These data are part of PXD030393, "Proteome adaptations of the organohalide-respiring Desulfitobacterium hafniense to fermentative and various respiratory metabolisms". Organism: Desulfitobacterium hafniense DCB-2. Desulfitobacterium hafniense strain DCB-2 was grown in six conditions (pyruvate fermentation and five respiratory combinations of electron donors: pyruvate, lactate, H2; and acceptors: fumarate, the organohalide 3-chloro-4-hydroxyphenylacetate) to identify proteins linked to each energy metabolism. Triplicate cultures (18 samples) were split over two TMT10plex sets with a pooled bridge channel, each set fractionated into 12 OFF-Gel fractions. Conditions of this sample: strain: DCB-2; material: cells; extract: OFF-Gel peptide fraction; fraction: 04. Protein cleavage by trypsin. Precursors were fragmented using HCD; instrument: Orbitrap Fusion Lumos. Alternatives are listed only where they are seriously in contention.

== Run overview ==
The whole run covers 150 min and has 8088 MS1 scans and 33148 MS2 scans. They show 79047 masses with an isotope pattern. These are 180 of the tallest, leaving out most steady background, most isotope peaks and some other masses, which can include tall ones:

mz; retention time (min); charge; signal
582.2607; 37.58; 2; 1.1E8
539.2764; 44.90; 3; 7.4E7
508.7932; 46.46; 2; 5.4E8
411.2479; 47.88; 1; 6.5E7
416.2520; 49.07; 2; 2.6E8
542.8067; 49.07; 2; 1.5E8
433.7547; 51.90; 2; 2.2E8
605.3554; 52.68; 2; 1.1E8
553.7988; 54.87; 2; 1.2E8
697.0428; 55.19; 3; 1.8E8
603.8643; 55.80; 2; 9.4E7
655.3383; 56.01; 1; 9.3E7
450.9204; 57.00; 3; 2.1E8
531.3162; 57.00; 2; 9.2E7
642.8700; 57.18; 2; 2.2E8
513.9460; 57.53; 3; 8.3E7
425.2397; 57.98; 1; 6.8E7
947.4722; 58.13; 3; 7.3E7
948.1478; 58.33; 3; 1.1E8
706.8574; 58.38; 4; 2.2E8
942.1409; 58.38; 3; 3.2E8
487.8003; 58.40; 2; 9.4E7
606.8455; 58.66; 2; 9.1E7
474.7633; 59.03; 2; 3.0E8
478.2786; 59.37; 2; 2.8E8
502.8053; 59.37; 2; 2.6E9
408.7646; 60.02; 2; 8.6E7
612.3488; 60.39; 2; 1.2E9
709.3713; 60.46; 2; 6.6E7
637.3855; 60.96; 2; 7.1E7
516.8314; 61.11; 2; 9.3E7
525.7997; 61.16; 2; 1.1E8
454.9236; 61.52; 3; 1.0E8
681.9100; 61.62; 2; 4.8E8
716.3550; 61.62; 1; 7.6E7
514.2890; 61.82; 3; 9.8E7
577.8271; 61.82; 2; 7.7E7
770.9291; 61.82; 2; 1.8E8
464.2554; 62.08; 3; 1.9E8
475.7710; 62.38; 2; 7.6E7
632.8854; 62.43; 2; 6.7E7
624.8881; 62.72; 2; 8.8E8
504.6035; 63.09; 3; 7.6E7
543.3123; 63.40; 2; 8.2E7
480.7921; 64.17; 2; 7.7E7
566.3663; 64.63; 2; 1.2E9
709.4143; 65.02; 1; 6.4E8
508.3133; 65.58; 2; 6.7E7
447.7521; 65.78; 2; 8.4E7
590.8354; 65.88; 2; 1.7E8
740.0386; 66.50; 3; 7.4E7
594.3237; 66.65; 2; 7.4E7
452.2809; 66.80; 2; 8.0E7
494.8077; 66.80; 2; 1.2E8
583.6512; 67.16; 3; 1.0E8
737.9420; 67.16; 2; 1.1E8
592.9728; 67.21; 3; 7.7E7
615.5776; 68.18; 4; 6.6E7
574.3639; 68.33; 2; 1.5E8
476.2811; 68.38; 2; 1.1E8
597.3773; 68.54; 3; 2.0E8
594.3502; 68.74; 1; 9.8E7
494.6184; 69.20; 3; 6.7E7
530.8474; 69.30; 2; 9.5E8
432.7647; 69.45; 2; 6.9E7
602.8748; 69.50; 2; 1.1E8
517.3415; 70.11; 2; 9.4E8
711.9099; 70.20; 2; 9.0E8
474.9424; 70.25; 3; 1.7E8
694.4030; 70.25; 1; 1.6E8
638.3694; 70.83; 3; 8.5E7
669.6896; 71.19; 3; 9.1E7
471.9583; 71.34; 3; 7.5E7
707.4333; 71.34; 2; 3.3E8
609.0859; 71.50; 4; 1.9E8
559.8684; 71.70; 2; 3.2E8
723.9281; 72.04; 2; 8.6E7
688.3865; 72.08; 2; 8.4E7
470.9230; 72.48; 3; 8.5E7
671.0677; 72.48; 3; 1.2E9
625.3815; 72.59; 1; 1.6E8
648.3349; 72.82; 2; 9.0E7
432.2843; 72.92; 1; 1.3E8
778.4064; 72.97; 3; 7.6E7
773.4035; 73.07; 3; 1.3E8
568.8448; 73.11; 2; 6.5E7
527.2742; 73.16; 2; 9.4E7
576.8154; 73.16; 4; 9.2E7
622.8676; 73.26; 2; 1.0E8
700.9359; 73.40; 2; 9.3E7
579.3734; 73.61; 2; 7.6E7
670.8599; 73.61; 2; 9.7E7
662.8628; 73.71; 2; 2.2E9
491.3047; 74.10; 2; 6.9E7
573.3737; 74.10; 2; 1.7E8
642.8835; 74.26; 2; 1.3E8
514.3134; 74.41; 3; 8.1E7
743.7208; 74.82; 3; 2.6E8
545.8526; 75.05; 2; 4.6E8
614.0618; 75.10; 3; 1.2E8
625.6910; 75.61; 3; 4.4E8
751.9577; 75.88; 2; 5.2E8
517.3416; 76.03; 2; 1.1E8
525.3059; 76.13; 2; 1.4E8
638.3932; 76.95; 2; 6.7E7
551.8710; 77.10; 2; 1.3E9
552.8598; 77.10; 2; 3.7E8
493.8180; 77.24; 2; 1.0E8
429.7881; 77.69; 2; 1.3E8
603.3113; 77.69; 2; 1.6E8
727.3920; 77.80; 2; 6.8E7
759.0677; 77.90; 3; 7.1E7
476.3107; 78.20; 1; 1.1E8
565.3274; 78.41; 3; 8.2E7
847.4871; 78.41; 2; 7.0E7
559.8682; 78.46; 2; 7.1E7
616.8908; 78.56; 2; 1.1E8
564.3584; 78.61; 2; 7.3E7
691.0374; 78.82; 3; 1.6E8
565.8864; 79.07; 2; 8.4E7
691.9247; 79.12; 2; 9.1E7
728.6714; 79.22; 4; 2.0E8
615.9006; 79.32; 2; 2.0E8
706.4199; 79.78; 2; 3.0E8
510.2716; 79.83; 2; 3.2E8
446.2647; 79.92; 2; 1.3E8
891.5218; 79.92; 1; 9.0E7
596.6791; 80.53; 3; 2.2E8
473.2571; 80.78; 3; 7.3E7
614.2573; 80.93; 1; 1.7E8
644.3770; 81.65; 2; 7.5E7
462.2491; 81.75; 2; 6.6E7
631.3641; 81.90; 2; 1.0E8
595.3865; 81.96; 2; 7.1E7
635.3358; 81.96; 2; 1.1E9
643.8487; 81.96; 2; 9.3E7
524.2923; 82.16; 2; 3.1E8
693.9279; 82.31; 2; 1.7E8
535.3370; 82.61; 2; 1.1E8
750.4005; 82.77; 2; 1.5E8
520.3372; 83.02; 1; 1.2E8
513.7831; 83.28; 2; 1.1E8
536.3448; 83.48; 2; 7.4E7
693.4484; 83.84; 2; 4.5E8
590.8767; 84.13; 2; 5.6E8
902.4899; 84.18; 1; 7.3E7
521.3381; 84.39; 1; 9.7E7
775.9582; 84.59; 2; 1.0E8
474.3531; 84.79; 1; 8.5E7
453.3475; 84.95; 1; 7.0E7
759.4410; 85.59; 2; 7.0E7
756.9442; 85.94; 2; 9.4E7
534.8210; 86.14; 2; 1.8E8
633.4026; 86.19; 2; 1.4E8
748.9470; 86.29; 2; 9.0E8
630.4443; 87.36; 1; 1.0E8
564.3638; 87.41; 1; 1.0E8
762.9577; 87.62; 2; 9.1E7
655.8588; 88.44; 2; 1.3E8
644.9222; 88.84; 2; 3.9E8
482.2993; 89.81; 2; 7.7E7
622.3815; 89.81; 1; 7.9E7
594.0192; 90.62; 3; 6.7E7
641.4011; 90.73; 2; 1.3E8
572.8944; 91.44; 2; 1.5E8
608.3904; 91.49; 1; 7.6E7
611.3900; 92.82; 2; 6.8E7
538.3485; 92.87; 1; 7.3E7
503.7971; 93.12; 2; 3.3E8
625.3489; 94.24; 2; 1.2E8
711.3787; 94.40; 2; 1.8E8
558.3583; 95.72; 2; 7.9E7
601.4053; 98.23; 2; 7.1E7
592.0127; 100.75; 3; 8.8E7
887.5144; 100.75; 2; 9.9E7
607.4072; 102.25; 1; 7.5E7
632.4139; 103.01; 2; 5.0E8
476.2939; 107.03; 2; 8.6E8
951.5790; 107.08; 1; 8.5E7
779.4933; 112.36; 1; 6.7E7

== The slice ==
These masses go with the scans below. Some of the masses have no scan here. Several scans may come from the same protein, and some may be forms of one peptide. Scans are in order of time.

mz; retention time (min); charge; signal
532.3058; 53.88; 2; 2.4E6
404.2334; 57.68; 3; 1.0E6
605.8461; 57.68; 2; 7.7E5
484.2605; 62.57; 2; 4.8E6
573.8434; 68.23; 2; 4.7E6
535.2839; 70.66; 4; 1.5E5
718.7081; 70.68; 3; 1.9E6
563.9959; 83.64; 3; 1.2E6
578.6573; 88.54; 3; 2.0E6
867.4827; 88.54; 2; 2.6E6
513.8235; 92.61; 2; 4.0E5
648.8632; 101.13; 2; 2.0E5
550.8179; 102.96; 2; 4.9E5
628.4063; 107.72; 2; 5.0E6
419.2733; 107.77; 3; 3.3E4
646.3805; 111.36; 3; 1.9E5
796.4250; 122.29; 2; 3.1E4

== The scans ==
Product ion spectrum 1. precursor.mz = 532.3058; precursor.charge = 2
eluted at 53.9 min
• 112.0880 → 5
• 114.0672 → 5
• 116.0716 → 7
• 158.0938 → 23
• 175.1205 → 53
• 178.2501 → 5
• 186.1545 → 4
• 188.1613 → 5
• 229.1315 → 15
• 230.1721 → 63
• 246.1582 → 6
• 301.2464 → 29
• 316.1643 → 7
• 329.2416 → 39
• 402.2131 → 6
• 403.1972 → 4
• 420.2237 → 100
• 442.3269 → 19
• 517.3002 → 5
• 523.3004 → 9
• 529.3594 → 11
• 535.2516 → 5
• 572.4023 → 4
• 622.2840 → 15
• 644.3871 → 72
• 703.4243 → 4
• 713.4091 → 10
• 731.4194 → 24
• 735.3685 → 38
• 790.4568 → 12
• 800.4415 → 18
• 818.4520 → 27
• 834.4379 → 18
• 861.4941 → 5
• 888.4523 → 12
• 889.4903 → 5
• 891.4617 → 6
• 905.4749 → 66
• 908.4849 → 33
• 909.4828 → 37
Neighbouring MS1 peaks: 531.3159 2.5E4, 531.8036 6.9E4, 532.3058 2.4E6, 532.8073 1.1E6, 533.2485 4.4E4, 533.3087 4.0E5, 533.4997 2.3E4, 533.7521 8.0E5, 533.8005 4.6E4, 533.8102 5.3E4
Peak labels: y1 at 175.1205, y2 at 246.1582, y4 at 420.2237, y5 at 535.2516, y6 at 622.2840, y7 at 735.3685, b1 at 329.2416, b2 at 442.3269, b3 at 529.3594, b4 at 644.3871, b5 at 731.4194, b6 at 818.4520, b7 at 889.4903, y1-NH3 at 158.0938, y2-NH3 at 229.1315, y3-NH3 at 316.1643, y4-H2O at 402.2131, y4-NH3 at 403.1972, b5-H2O at 713.4091, b6-H2O at 800.4415, a1 at 301.2464, a5 at 703.4243, a6 at 790.4568, a7 at 861.4941, precursor-H2O^2+ at 523.3004, R-NH3 immonium at 112.0880, tag ion at 230.1721
Best candidate: (+229.16)-VISDSSAR
Probability: 0.99
From: Cobyrinic acid ac-diamide synthase (Dhaf_2794, B8FX99)

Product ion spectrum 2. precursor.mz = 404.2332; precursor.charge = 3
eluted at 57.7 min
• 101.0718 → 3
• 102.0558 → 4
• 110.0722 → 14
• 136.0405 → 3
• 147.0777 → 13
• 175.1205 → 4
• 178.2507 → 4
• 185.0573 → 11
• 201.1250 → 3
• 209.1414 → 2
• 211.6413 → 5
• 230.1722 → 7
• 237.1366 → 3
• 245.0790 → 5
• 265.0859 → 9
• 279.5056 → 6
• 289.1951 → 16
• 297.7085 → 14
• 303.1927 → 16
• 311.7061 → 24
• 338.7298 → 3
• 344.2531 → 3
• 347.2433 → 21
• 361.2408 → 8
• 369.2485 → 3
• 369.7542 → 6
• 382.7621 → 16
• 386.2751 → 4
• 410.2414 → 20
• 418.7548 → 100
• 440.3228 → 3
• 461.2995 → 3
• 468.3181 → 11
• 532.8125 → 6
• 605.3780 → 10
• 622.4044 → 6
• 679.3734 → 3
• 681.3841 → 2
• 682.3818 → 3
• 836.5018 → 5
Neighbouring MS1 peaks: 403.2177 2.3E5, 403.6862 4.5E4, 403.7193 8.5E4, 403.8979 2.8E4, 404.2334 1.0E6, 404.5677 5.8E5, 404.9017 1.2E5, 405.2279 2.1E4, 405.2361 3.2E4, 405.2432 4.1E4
Peak labels: y1 at 147.0777, b1 at 386.2751, b3 at 622.4044, b3^2+ at 311.7061, b4^2+ at 361.2408, b5 at 836.5018, b5^2+ at 418.7548, b7^2+ at 532.8125, y2-NH3 at 245.0790, b2-NH3 at 468.3181, b3-NH3 at 605.3780, b3-NH3^2+ at 303.1927, b5-NH3^2+ at 410.2414, internal VH-CO at 209.1414, internal VH at 237.1366, Q immonium at 101.0718, H immonium at 110.0722, tag ion at 230.1722
Best candidate: (+229.16)-RVHVDIDQ
Probability: 0.99
From: RNA-binding protein KhpA (khpA, B8FRL5)

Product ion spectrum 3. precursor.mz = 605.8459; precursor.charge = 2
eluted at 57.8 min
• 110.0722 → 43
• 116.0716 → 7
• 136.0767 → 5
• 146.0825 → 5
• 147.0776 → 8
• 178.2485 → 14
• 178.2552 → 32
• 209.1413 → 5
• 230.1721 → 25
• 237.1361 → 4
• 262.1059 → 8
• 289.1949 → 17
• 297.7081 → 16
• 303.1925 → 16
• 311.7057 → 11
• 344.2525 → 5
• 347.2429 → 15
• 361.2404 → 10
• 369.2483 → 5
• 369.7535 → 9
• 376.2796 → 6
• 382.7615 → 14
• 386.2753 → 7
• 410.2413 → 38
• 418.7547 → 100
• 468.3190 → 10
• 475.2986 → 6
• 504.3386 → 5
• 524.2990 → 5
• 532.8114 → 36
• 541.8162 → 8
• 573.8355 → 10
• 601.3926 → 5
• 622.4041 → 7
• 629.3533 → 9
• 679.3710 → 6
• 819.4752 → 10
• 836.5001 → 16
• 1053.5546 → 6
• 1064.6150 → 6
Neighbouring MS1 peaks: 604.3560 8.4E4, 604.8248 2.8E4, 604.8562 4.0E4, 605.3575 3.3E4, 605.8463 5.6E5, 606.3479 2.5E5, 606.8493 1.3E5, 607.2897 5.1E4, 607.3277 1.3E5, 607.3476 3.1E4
The same neutral mass as scan 2, in a different charge state and at about the same time. The peaks in common include scan 2's b1, b3, b4^2+, b5, b5^2+, b7^2+ and y1.
Peak labels: y1 at 147.0776, y2 at 262.1059, b1 at 386.2753, b3 at 622.4041, b4^2+ at 361.2404, b5 at 836.5001, b5^2+ at 418.7547, b6^2+ at 475.2986, b7 at 1064.6150, b7^2+ at 532.8114, b2-NH3 at 468.3190, b5-NH3 at 819.4752, b5-NH3^2+ at 410.2413, b7-NH3^2+ at 524.2990, internal VH-CO at 209.1413, internal VH at 237.1361, H immonium at 110.0722, tag ion at 230.1721
Best candidate: (+229.16)-RVHVDIDQ
Probability: 0.98
From: RNA-binding protein KhpA (khpA, B8FRL5)

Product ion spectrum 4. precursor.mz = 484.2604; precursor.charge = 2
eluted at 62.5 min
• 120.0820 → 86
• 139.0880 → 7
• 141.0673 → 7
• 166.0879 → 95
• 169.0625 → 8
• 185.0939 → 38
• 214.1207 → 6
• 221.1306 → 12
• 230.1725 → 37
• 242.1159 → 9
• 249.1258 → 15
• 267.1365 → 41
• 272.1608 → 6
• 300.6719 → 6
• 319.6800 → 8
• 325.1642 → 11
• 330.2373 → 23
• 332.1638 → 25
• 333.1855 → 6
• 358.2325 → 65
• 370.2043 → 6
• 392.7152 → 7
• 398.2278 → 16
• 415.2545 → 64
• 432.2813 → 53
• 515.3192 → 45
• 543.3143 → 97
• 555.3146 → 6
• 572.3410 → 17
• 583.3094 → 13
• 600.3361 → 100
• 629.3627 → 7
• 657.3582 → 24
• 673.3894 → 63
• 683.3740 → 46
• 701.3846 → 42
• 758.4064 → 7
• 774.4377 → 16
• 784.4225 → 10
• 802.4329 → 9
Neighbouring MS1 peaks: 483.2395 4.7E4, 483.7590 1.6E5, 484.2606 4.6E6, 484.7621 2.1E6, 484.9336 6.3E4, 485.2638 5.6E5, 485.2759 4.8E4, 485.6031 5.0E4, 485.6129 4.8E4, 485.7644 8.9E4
Peak labels: y1 at 166.0879, y2 at 267.1365, b1 at 358.2325, b2 at 415.2545, b3 at 543.3143, b4 at 600.3361, b5 at 701.3846, b6 at 802.4329, y2-H2O at 249.1258, b2-NH3 at 398.2278, b4-NH3 at 583.3094, b5-H2O at 683.3740, b6-H2O at 784.4225, a1 at 330.2373, a3 at 515.3192, a4 at 572.3410, a5 at 673.3894, a6 at 774.4377, F immonium at 120.0820, tag ion at 230.1725
Best candidate: (+229.16)-QGQGTTF
Probability: 0.99
From: Chemotaxis protein CheA (Dhaf_4155, B8FTS1)

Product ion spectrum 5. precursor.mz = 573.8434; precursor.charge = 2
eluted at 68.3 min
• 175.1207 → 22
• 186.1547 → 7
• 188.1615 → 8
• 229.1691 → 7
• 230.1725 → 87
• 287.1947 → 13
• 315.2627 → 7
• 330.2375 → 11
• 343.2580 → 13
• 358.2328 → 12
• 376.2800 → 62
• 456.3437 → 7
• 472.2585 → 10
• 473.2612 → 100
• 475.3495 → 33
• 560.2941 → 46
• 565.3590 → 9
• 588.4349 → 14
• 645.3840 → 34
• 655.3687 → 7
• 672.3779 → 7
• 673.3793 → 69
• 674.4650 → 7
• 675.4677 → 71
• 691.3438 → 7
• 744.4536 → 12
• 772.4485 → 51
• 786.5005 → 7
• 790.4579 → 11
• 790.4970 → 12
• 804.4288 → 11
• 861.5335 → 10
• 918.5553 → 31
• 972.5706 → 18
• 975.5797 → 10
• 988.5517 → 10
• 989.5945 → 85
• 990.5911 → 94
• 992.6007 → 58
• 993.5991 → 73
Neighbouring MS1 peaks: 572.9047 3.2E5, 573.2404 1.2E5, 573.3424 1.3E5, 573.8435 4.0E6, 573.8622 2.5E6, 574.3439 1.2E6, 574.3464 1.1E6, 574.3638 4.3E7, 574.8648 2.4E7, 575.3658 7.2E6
Peak labels: y1 at 175.1207, y7 at 691.3438, y8 at 804.4288, b1 at 343.2580, b2 at 456.3437, b6 at 786.5005, b8 at 972.5706, a1 at 315.2627, tag ion at 230.1725
Best candidate: (+229.16)-LITTAGADR
Probability: 0.65
From: Ribose-phosphate pyrophosphokinase (prs, B8FY56), if the peptide is right

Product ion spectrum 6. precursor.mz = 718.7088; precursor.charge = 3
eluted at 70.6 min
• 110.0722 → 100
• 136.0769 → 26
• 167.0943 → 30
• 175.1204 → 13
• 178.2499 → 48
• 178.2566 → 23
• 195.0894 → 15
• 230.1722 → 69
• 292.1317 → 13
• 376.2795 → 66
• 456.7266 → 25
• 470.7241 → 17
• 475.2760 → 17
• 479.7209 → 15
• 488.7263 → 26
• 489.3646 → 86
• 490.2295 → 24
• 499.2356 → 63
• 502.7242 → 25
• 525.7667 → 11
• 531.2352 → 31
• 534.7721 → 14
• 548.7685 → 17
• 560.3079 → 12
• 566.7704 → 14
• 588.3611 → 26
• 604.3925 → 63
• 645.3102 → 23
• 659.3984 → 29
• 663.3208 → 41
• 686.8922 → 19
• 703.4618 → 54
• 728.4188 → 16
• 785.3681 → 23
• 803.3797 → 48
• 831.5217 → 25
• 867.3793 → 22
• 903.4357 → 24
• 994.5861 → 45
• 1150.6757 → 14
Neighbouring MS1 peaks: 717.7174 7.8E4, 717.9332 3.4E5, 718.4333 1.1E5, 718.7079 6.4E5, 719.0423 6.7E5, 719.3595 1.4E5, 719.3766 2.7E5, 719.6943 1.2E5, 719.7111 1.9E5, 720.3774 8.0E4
Peak labels: y1 at 376.2795, y2 at 489.3646, y3 at 604.3925, y4 at 703.4618, y5 at 831.5217, y6 at 994.5861, y8 at 1150.6757, b6 at 867.3793, b7^2+ at 502.7242, b8^2+ at 531.2352, internal GH-CO at 167.0943, internal GH at 195.0894, internal YQ at 292.1317, H immonium at 110.0722, Y immonium at 136.0769, tag ion at 230.1722
Best candidate: (+229.16)-SSQDM(+31.99)GHGVYQVDIK(+229.16)
Probability: 0.85
From: Chemotaxis protein CheA (Dhaf_4155, B8FTS1)

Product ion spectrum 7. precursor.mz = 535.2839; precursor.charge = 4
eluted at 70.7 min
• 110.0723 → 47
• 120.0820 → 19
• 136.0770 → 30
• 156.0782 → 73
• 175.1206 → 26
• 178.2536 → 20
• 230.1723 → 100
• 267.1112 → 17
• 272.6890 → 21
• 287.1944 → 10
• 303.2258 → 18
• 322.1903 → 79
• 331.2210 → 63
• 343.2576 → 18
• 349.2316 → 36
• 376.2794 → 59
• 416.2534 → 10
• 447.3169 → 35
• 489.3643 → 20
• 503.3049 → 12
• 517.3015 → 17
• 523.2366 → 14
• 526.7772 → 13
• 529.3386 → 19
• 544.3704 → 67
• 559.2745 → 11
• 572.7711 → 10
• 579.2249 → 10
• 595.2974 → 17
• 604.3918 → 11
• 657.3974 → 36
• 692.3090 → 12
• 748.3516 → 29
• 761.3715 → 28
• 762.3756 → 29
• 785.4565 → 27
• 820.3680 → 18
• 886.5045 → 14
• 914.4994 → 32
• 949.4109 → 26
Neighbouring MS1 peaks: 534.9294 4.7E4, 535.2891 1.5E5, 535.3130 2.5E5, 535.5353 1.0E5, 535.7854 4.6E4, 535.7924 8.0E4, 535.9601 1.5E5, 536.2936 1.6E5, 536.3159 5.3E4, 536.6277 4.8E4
Relative to scan 6, this peptide measures about 16.00 Da lighter. Recurring here: scan 6's y1, y2 and y3. Shifted by that mass, divided by the ion's charge: scan 6's b8^2+ to 523.2366.
Peak labels: y1 at 376.2794, y2 at 489.3643, y3 at 604.3918, b8^2+ at 523.2366, b9^2+ at 572.7711, H immonium at 110.0723, Y immonium at 136.0770, tag ion at 230.1723
Best candidate: (+229.16)-SSQDM(+15.99)GHGVYQVDIK(+229.16)
Probability: 0.90
From: Chemotaxis protein CheA (Dhaf_4155, B8FTS1)

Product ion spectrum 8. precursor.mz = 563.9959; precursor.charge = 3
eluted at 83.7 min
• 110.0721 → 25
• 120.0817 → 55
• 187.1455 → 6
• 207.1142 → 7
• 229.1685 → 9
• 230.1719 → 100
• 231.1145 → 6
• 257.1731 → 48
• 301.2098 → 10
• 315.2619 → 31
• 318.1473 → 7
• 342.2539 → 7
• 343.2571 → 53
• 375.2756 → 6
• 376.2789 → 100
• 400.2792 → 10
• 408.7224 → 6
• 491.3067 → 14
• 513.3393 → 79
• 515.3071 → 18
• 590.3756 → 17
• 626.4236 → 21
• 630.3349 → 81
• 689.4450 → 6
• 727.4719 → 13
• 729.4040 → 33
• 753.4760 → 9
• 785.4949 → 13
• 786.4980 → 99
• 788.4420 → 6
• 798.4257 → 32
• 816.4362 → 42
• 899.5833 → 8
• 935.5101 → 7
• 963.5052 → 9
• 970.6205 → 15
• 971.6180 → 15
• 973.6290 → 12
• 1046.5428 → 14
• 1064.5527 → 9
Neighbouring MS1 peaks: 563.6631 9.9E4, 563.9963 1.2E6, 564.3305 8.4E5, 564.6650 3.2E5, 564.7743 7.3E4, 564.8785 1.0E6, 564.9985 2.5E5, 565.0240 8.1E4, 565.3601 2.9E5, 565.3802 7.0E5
Peak labels: y1 at 376.2789, y2 at 513.3393, y2^2+ at 257.1731, y3 at 626.4236, y4 at 727.4719, b1 at 301.2098, b2 at 400.2792, b3 at 515.3071, b4 at 630.3349, b5 at 729.4040, b6 at 816.4362, b7 at 963.5052, b8 at 1064.5527, b6-H2O at 798.4257, b8-H2O at 1046.5428, a6 at 788.4420, a7 at 935.5101, H immonium at 110.0721, F immonium at 120.0817, tag ion at 230.1719
Best candidate: (+229.16)-AVDDVSFTIHK(+229.16)
Probability: 0.99
From: Oligopeptide/dipeptide ABC transporter, ATPase subunit (Dhaf_0457, B8G201)

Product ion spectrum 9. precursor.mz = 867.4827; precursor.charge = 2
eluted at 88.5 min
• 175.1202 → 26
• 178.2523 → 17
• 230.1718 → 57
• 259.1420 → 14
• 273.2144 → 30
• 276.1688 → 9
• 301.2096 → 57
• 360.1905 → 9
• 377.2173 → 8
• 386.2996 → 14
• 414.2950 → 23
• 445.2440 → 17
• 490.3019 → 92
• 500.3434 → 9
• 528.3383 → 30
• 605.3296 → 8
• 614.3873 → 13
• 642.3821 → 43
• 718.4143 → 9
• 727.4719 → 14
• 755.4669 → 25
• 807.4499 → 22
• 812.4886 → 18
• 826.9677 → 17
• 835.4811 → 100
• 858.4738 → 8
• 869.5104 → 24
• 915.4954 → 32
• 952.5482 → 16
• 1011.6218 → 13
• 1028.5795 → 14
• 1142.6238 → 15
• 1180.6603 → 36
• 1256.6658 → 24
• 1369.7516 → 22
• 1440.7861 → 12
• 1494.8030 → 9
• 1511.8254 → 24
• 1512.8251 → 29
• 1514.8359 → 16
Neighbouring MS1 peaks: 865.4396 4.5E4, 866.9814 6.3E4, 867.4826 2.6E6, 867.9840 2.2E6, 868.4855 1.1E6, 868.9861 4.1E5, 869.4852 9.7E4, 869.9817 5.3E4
Peak labels: y1 at 175.1202, y2 at 276.1688, y3 at 377.2173, y4 at 490.3019, y5 at 605.3296, y6 at 718.4143, b1 at 301.2096, b2 at 414.2950, b3 at 528.3383, b4 at 642.3821, b5 at 755.4669, b6 at 812.4886, b7 at 869.5104, y2-NH3 at 259.1420, y3-NH3 at 360.1905, y9-CH4SO at 915.4954, y10-CH4SO at 1028.5795, y11-CH4SO at 1142.6238, y12-CH4SO at 1256.6658, y13-CH4SO at 1369.7516, b8-CH4SO at 952.5482, b10-CH4SO at 1180.6603, b12-H2O at 1440.7861, a1 at 273.2144, a2 at 386.2996, a3 at 500.3434, a4 at 614.3873, a5 at 727.4719, precursor-CH4SO^2+ at 835.4811, precursor-H2O^2+ at 858.4738, tag ion at 230.1718
Best candidate: (+229.16)-ALNNLGGM(+15.99)IDITTR
Probability: 0.99
From: Chemotaxis protein CheA (Dhaf_4155, B8FTS1)

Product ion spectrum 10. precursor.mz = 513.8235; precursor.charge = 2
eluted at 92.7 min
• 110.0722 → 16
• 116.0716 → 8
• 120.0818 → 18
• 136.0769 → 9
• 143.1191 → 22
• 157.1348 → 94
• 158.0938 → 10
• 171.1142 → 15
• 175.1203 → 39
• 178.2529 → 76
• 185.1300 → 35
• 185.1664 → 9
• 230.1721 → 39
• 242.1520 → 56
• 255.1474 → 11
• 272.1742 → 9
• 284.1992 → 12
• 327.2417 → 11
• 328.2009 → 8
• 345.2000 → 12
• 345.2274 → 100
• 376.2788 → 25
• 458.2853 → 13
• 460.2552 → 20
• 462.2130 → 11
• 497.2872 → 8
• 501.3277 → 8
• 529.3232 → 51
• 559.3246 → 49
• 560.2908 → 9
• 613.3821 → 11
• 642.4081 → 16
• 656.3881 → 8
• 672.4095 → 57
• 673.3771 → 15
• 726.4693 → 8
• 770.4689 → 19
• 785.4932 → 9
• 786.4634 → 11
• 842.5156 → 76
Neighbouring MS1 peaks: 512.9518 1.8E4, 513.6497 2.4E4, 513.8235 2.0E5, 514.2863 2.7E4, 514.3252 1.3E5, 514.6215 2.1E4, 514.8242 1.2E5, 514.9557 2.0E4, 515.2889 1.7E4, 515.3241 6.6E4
Peak labels: y1 at 175.1203, y3 at 345.2274, y4 at 460.2552, y5 at 559.3246, y6 at 672.4095, y7 at 785.4932, y8 at 842.5156, b2 at 185.1300, b3 at 242.1520, y1-NH3 at 158.0938, y3-NH3 at 328.2009, a2 at 157.1348, internal LG-CO at 143.1191, internal LG at 171.1142, internal LGL at 284.1992
Best candidate: ALGLIVDGLR
Probability: 0.99
From: Chemotaxis protein CheA (Dhaf_4155, B8FTS1)

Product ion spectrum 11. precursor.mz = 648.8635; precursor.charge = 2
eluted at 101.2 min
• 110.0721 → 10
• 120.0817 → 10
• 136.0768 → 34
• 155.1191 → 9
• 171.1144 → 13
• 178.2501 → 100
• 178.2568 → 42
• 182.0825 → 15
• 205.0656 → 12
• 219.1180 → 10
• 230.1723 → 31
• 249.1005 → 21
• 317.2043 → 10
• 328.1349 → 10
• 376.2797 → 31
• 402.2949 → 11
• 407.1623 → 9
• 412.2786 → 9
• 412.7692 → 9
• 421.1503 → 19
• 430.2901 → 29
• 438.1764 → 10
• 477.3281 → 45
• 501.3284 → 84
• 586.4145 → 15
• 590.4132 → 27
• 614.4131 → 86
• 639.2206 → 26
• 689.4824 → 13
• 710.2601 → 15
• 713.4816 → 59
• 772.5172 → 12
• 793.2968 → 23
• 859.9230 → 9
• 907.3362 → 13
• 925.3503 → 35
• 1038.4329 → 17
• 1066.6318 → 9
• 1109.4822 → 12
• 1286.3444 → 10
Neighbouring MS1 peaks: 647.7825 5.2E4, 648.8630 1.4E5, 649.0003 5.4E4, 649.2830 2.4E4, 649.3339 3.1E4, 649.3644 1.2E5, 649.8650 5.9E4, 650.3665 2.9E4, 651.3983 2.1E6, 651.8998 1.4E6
Peak labels: y1 at 182.0825, b1 at 317.2043, b2 at 430.2901, b3 at 501.3284, b4 at 614.4131, b5 at 713.4816, b2-H2O at 412.2786, a2 at 402.2949, a4 at 586.4145, Y immonium at 136.0768, tag ion at 230.1723
Best candidate: (+229.16)-SIALVPTM(+15.99)GY
Probability: 0.95
From: Pantothenate synthetase (panC, B8FZE0)

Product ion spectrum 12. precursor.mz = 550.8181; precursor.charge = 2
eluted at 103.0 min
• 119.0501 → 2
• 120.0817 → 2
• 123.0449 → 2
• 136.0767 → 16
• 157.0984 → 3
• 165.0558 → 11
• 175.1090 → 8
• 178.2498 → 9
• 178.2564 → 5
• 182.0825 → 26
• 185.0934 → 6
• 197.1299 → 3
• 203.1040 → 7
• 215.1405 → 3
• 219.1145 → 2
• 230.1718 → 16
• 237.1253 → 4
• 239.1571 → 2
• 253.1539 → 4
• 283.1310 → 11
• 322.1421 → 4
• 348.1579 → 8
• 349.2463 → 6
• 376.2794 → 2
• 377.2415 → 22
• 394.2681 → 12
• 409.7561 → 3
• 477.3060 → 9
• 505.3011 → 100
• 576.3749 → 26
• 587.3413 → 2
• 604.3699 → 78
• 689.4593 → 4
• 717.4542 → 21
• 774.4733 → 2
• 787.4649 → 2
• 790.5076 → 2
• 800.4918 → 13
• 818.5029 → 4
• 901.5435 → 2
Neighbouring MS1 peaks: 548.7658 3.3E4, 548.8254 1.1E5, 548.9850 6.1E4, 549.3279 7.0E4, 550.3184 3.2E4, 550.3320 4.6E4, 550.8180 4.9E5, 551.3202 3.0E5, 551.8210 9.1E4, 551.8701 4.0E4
Peak labels: y1 at 182.0825, y2 at 283.1310, b1 at 377.2415, b2 at 505.3011, b3 at 604.3699, b4 at 717.4542, b5 at 818.5029, b3-NH3 at 587.3413, b5-H2O at 800.4918, b6-H2O at 901.5435, a1 at 349.2463, a2 at 477.3060, a3 at 576.3749, a4 at 689.4593, a5 at 790.5076, internal TT-CO at 175.1090, internal TT-H2O at 185.0934, internal IT-H2O at 197.1299, internal TT at 203.1040, internal IT at 215.1405, F immonium at 120.0817, Y immonium at 136.0767, tag ion at 230.1718
Best candidate: (+229.16)-FQVITTY
Probability: 0.99
From: Putative amidase domain-containing protein (Dhaf_2504, B8FUB8)

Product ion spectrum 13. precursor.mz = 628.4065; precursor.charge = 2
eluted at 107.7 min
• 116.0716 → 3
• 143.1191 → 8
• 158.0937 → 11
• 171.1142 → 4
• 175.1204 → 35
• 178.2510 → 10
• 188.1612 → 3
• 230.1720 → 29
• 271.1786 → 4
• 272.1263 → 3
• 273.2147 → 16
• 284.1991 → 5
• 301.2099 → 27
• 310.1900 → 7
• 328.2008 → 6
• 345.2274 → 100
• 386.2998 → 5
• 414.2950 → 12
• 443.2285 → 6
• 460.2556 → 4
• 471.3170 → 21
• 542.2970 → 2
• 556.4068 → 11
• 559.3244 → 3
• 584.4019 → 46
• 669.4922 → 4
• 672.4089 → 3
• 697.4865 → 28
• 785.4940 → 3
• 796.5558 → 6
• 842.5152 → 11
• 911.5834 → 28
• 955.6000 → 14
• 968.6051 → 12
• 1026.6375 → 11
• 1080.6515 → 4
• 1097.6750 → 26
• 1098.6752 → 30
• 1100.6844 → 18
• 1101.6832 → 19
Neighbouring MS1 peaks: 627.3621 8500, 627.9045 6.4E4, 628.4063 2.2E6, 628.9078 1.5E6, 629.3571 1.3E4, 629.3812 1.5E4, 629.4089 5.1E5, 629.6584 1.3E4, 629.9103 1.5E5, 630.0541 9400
Compared with scan 10, this peptide measures about 229.17 Da heavier. Recurring here: that scan's y1, y3, y4, y5, y6, y7 and y8. Shifted by that mass: scan 10's b2 to 414.2950, b3 to 471.3170.
Peak labels: y1 at 175.1204, y3 at 345.2274, y4 at 460.2556, y5 at 559.3244, y6 at 672.4089, y7 at 785.4940, y8 at 842.5152, y9 at 955.6000, b1 at 301.2099, b2 at 414.2950, b3 at 471.3170, b4 at 584.4019, b5 at 697.4865, b6 at 796.5558, b7 at 911.5834, b8 at 968.6051, y1-NH3 at 158.0937, y2-NH3 at 271.1786, y3-NH3 at 328.2008, y4-NH3 at 443.2285, y5-NH3 at 542.2970, a1 at 273.2147, a2 at 386.2998, a4 at 556.4068, a5 at 669.4922, internal LG-CO at 143.1191, internal LG at 171.1142, internal VDG at 272.1263, internal LGL at 284.1991, tag ion at 230.1720
Best candidate: (+229.16)-ALGLIVDGLR
Probability: 0.99
From: Chemotaxis protein CheA (Dhaf_4155, B8FTS1)

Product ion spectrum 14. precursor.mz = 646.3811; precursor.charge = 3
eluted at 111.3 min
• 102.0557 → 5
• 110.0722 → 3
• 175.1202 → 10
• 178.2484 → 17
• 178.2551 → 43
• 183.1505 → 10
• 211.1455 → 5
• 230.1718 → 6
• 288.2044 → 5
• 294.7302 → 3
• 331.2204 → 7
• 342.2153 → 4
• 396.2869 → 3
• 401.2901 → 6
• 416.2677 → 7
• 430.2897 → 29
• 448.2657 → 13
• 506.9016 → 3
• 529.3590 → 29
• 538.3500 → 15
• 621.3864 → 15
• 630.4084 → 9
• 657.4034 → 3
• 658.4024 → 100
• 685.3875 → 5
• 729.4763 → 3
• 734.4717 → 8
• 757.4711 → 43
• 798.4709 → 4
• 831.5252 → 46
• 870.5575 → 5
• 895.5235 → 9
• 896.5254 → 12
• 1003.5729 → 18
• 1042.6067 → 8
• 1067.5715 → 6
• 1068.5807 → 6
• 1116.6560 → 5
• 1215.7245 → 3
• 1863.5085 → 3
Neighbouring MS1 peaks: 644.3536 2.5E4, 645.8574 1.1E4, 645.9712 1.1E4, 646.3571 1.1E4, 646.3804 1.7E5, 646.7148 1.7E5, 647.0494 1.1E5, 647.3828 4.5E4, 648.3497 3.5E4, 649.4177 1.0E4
Peak labels: y1 at 175.1202, y2 at 288.2044, y3 at 401.2901, y4 at 538.3500, y5 at 685.3875, y6 at 798.4709, y7 at 895.5235, y7^2+ at 448.2657, y9 at 1067.5715, b1 at 331.2204, b2 at 430.2897, b3 at 529.3590, b4 at 658.4024, b5 at 757.4711, b6 at 870.5575, b8 at 1042.6067, y5-CH4SO at 621.3864, y6-CH4SO at 734.4717, y7-CH4SO at 831.5252, y7-CH4SO^2+ at 416.2677, y9-CH4SO at 1003.5729, y10-CH4SO at 1116.6560, y11-CH4SO at 1215.7245, a4 at 630.4084, a5 at 729.4763, internal PL-CO at 183.1505, internal PL at 211.1455, E immonium at 102.0557, H immonium at 110.0722, tag ion at 230.1718, y9 13C at 1068.5807
Best candidate: (+229.16)-TVVEVIGDPLM(+15.99)HLIR
Probability: 0.99
From: Chemotaxis protein CheA (Dhaf_4155, B8FTS1)

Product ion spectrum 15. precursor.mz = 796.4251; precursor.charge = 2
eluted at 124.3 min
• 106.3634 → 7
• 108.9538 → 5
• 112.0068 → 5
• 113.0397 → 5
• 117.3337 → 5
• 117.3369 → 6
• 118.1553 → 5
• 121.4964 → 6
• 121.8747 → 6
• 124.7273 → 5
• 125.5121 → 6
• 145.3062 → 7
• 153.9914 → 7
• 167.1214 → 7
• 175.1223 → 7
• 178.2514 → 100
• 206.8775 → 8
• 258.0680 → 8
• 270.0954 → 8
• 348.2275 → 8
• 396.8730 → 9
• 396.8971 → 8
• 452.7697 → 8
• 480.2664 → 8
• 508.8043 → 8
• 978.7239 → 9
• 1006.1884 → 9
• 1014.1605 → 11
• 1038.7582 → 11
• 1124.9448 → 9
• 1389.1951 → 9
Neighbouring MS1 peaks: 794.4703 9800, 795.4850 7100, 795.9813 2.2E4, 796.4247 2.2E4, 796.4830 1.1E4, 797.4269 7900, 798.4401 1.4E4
Peak labels: no assignments
Best candidate: no confident match

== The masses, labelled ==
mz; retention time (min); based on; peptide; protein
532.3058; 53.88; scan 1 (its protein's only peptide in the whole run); (+229.16)-VISDSSAR; Cobyrinic acid ac-diamide synthase (B8FX99) (rests on one peptide)
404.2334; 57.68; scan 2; (+229.16)-RVHVDIDQ; khpA
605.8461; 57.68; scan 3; (+229.16)-RVHVDIDQ; khpA
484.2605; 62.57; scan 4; (+229.16)-QGQGTTF; Chemotaxis protein CheA (B8FTS1)
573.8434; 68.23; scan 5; (+229.16)-LITTAGADR (uncertain); prs, if the peptide is right
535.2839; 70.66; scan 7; (+229.16)-SSQDM(+15.99)GHGVYQVDIK(+229.16); Chemotaxis protein CheA (B8FTS1)
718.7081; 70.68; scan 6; (+229.16)-SSQDM(+31.99)GHGVYQVDIK(+229.16); Chemotaxis protein CheA (B8FTS1)
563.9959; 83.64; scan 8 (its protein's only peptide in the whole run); (+229.16)-AVDDVSFTIHK(+229.16); Oligopeptide/dipeptide ABC transporter, ATPase subunit (B8G201) (rests on one peptide)
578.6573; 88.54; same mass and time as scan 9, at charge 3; (+229.16)-ALNNLGGM(+15.99)IDITTR; Chemotaxis protein CheA (B8FTS1)
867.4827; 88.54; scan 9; (+229.16)-ALNNLGGM(+15.99)IDITTR; Chemotaxis protein CheA (B8FTS1)
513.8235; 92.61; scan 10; ALGLIVDGLR; Chemotaxis protein CheA (B8FTS1)
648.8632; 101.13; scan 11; (+229.16)-SIALVPTM(+15.99)GY; panC
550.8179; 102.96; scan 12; (+229.16)-FQVITTY; Putative amidase domain-containing protein (B8FUB8)
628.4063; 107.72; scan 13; (+229.16)-ALGLIVDGLR; Chemotaxis protein CheA (B8FTS1)
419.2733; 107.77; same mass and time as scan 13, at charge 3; (+229.16)-ALGLIVDGLR; Chemotaxis protein CheA (B8FTS1)
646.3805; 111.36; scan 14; (+229.16)-TVVEVIGDPLM(+15.99)HLIR; Chemotaxis protein CheA (B8FTS1)
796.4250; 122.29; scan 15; unknown; -

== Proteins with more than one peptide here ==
- Scans 4, 6, 7, 9, 10, 13 and 14: 5 peptides of Chemotaxis protein CheA (Dhaf_4155, B8FTS1). These scans cover residues 175-189, 444-458, 561-581 and 670-679 of its 729 residues.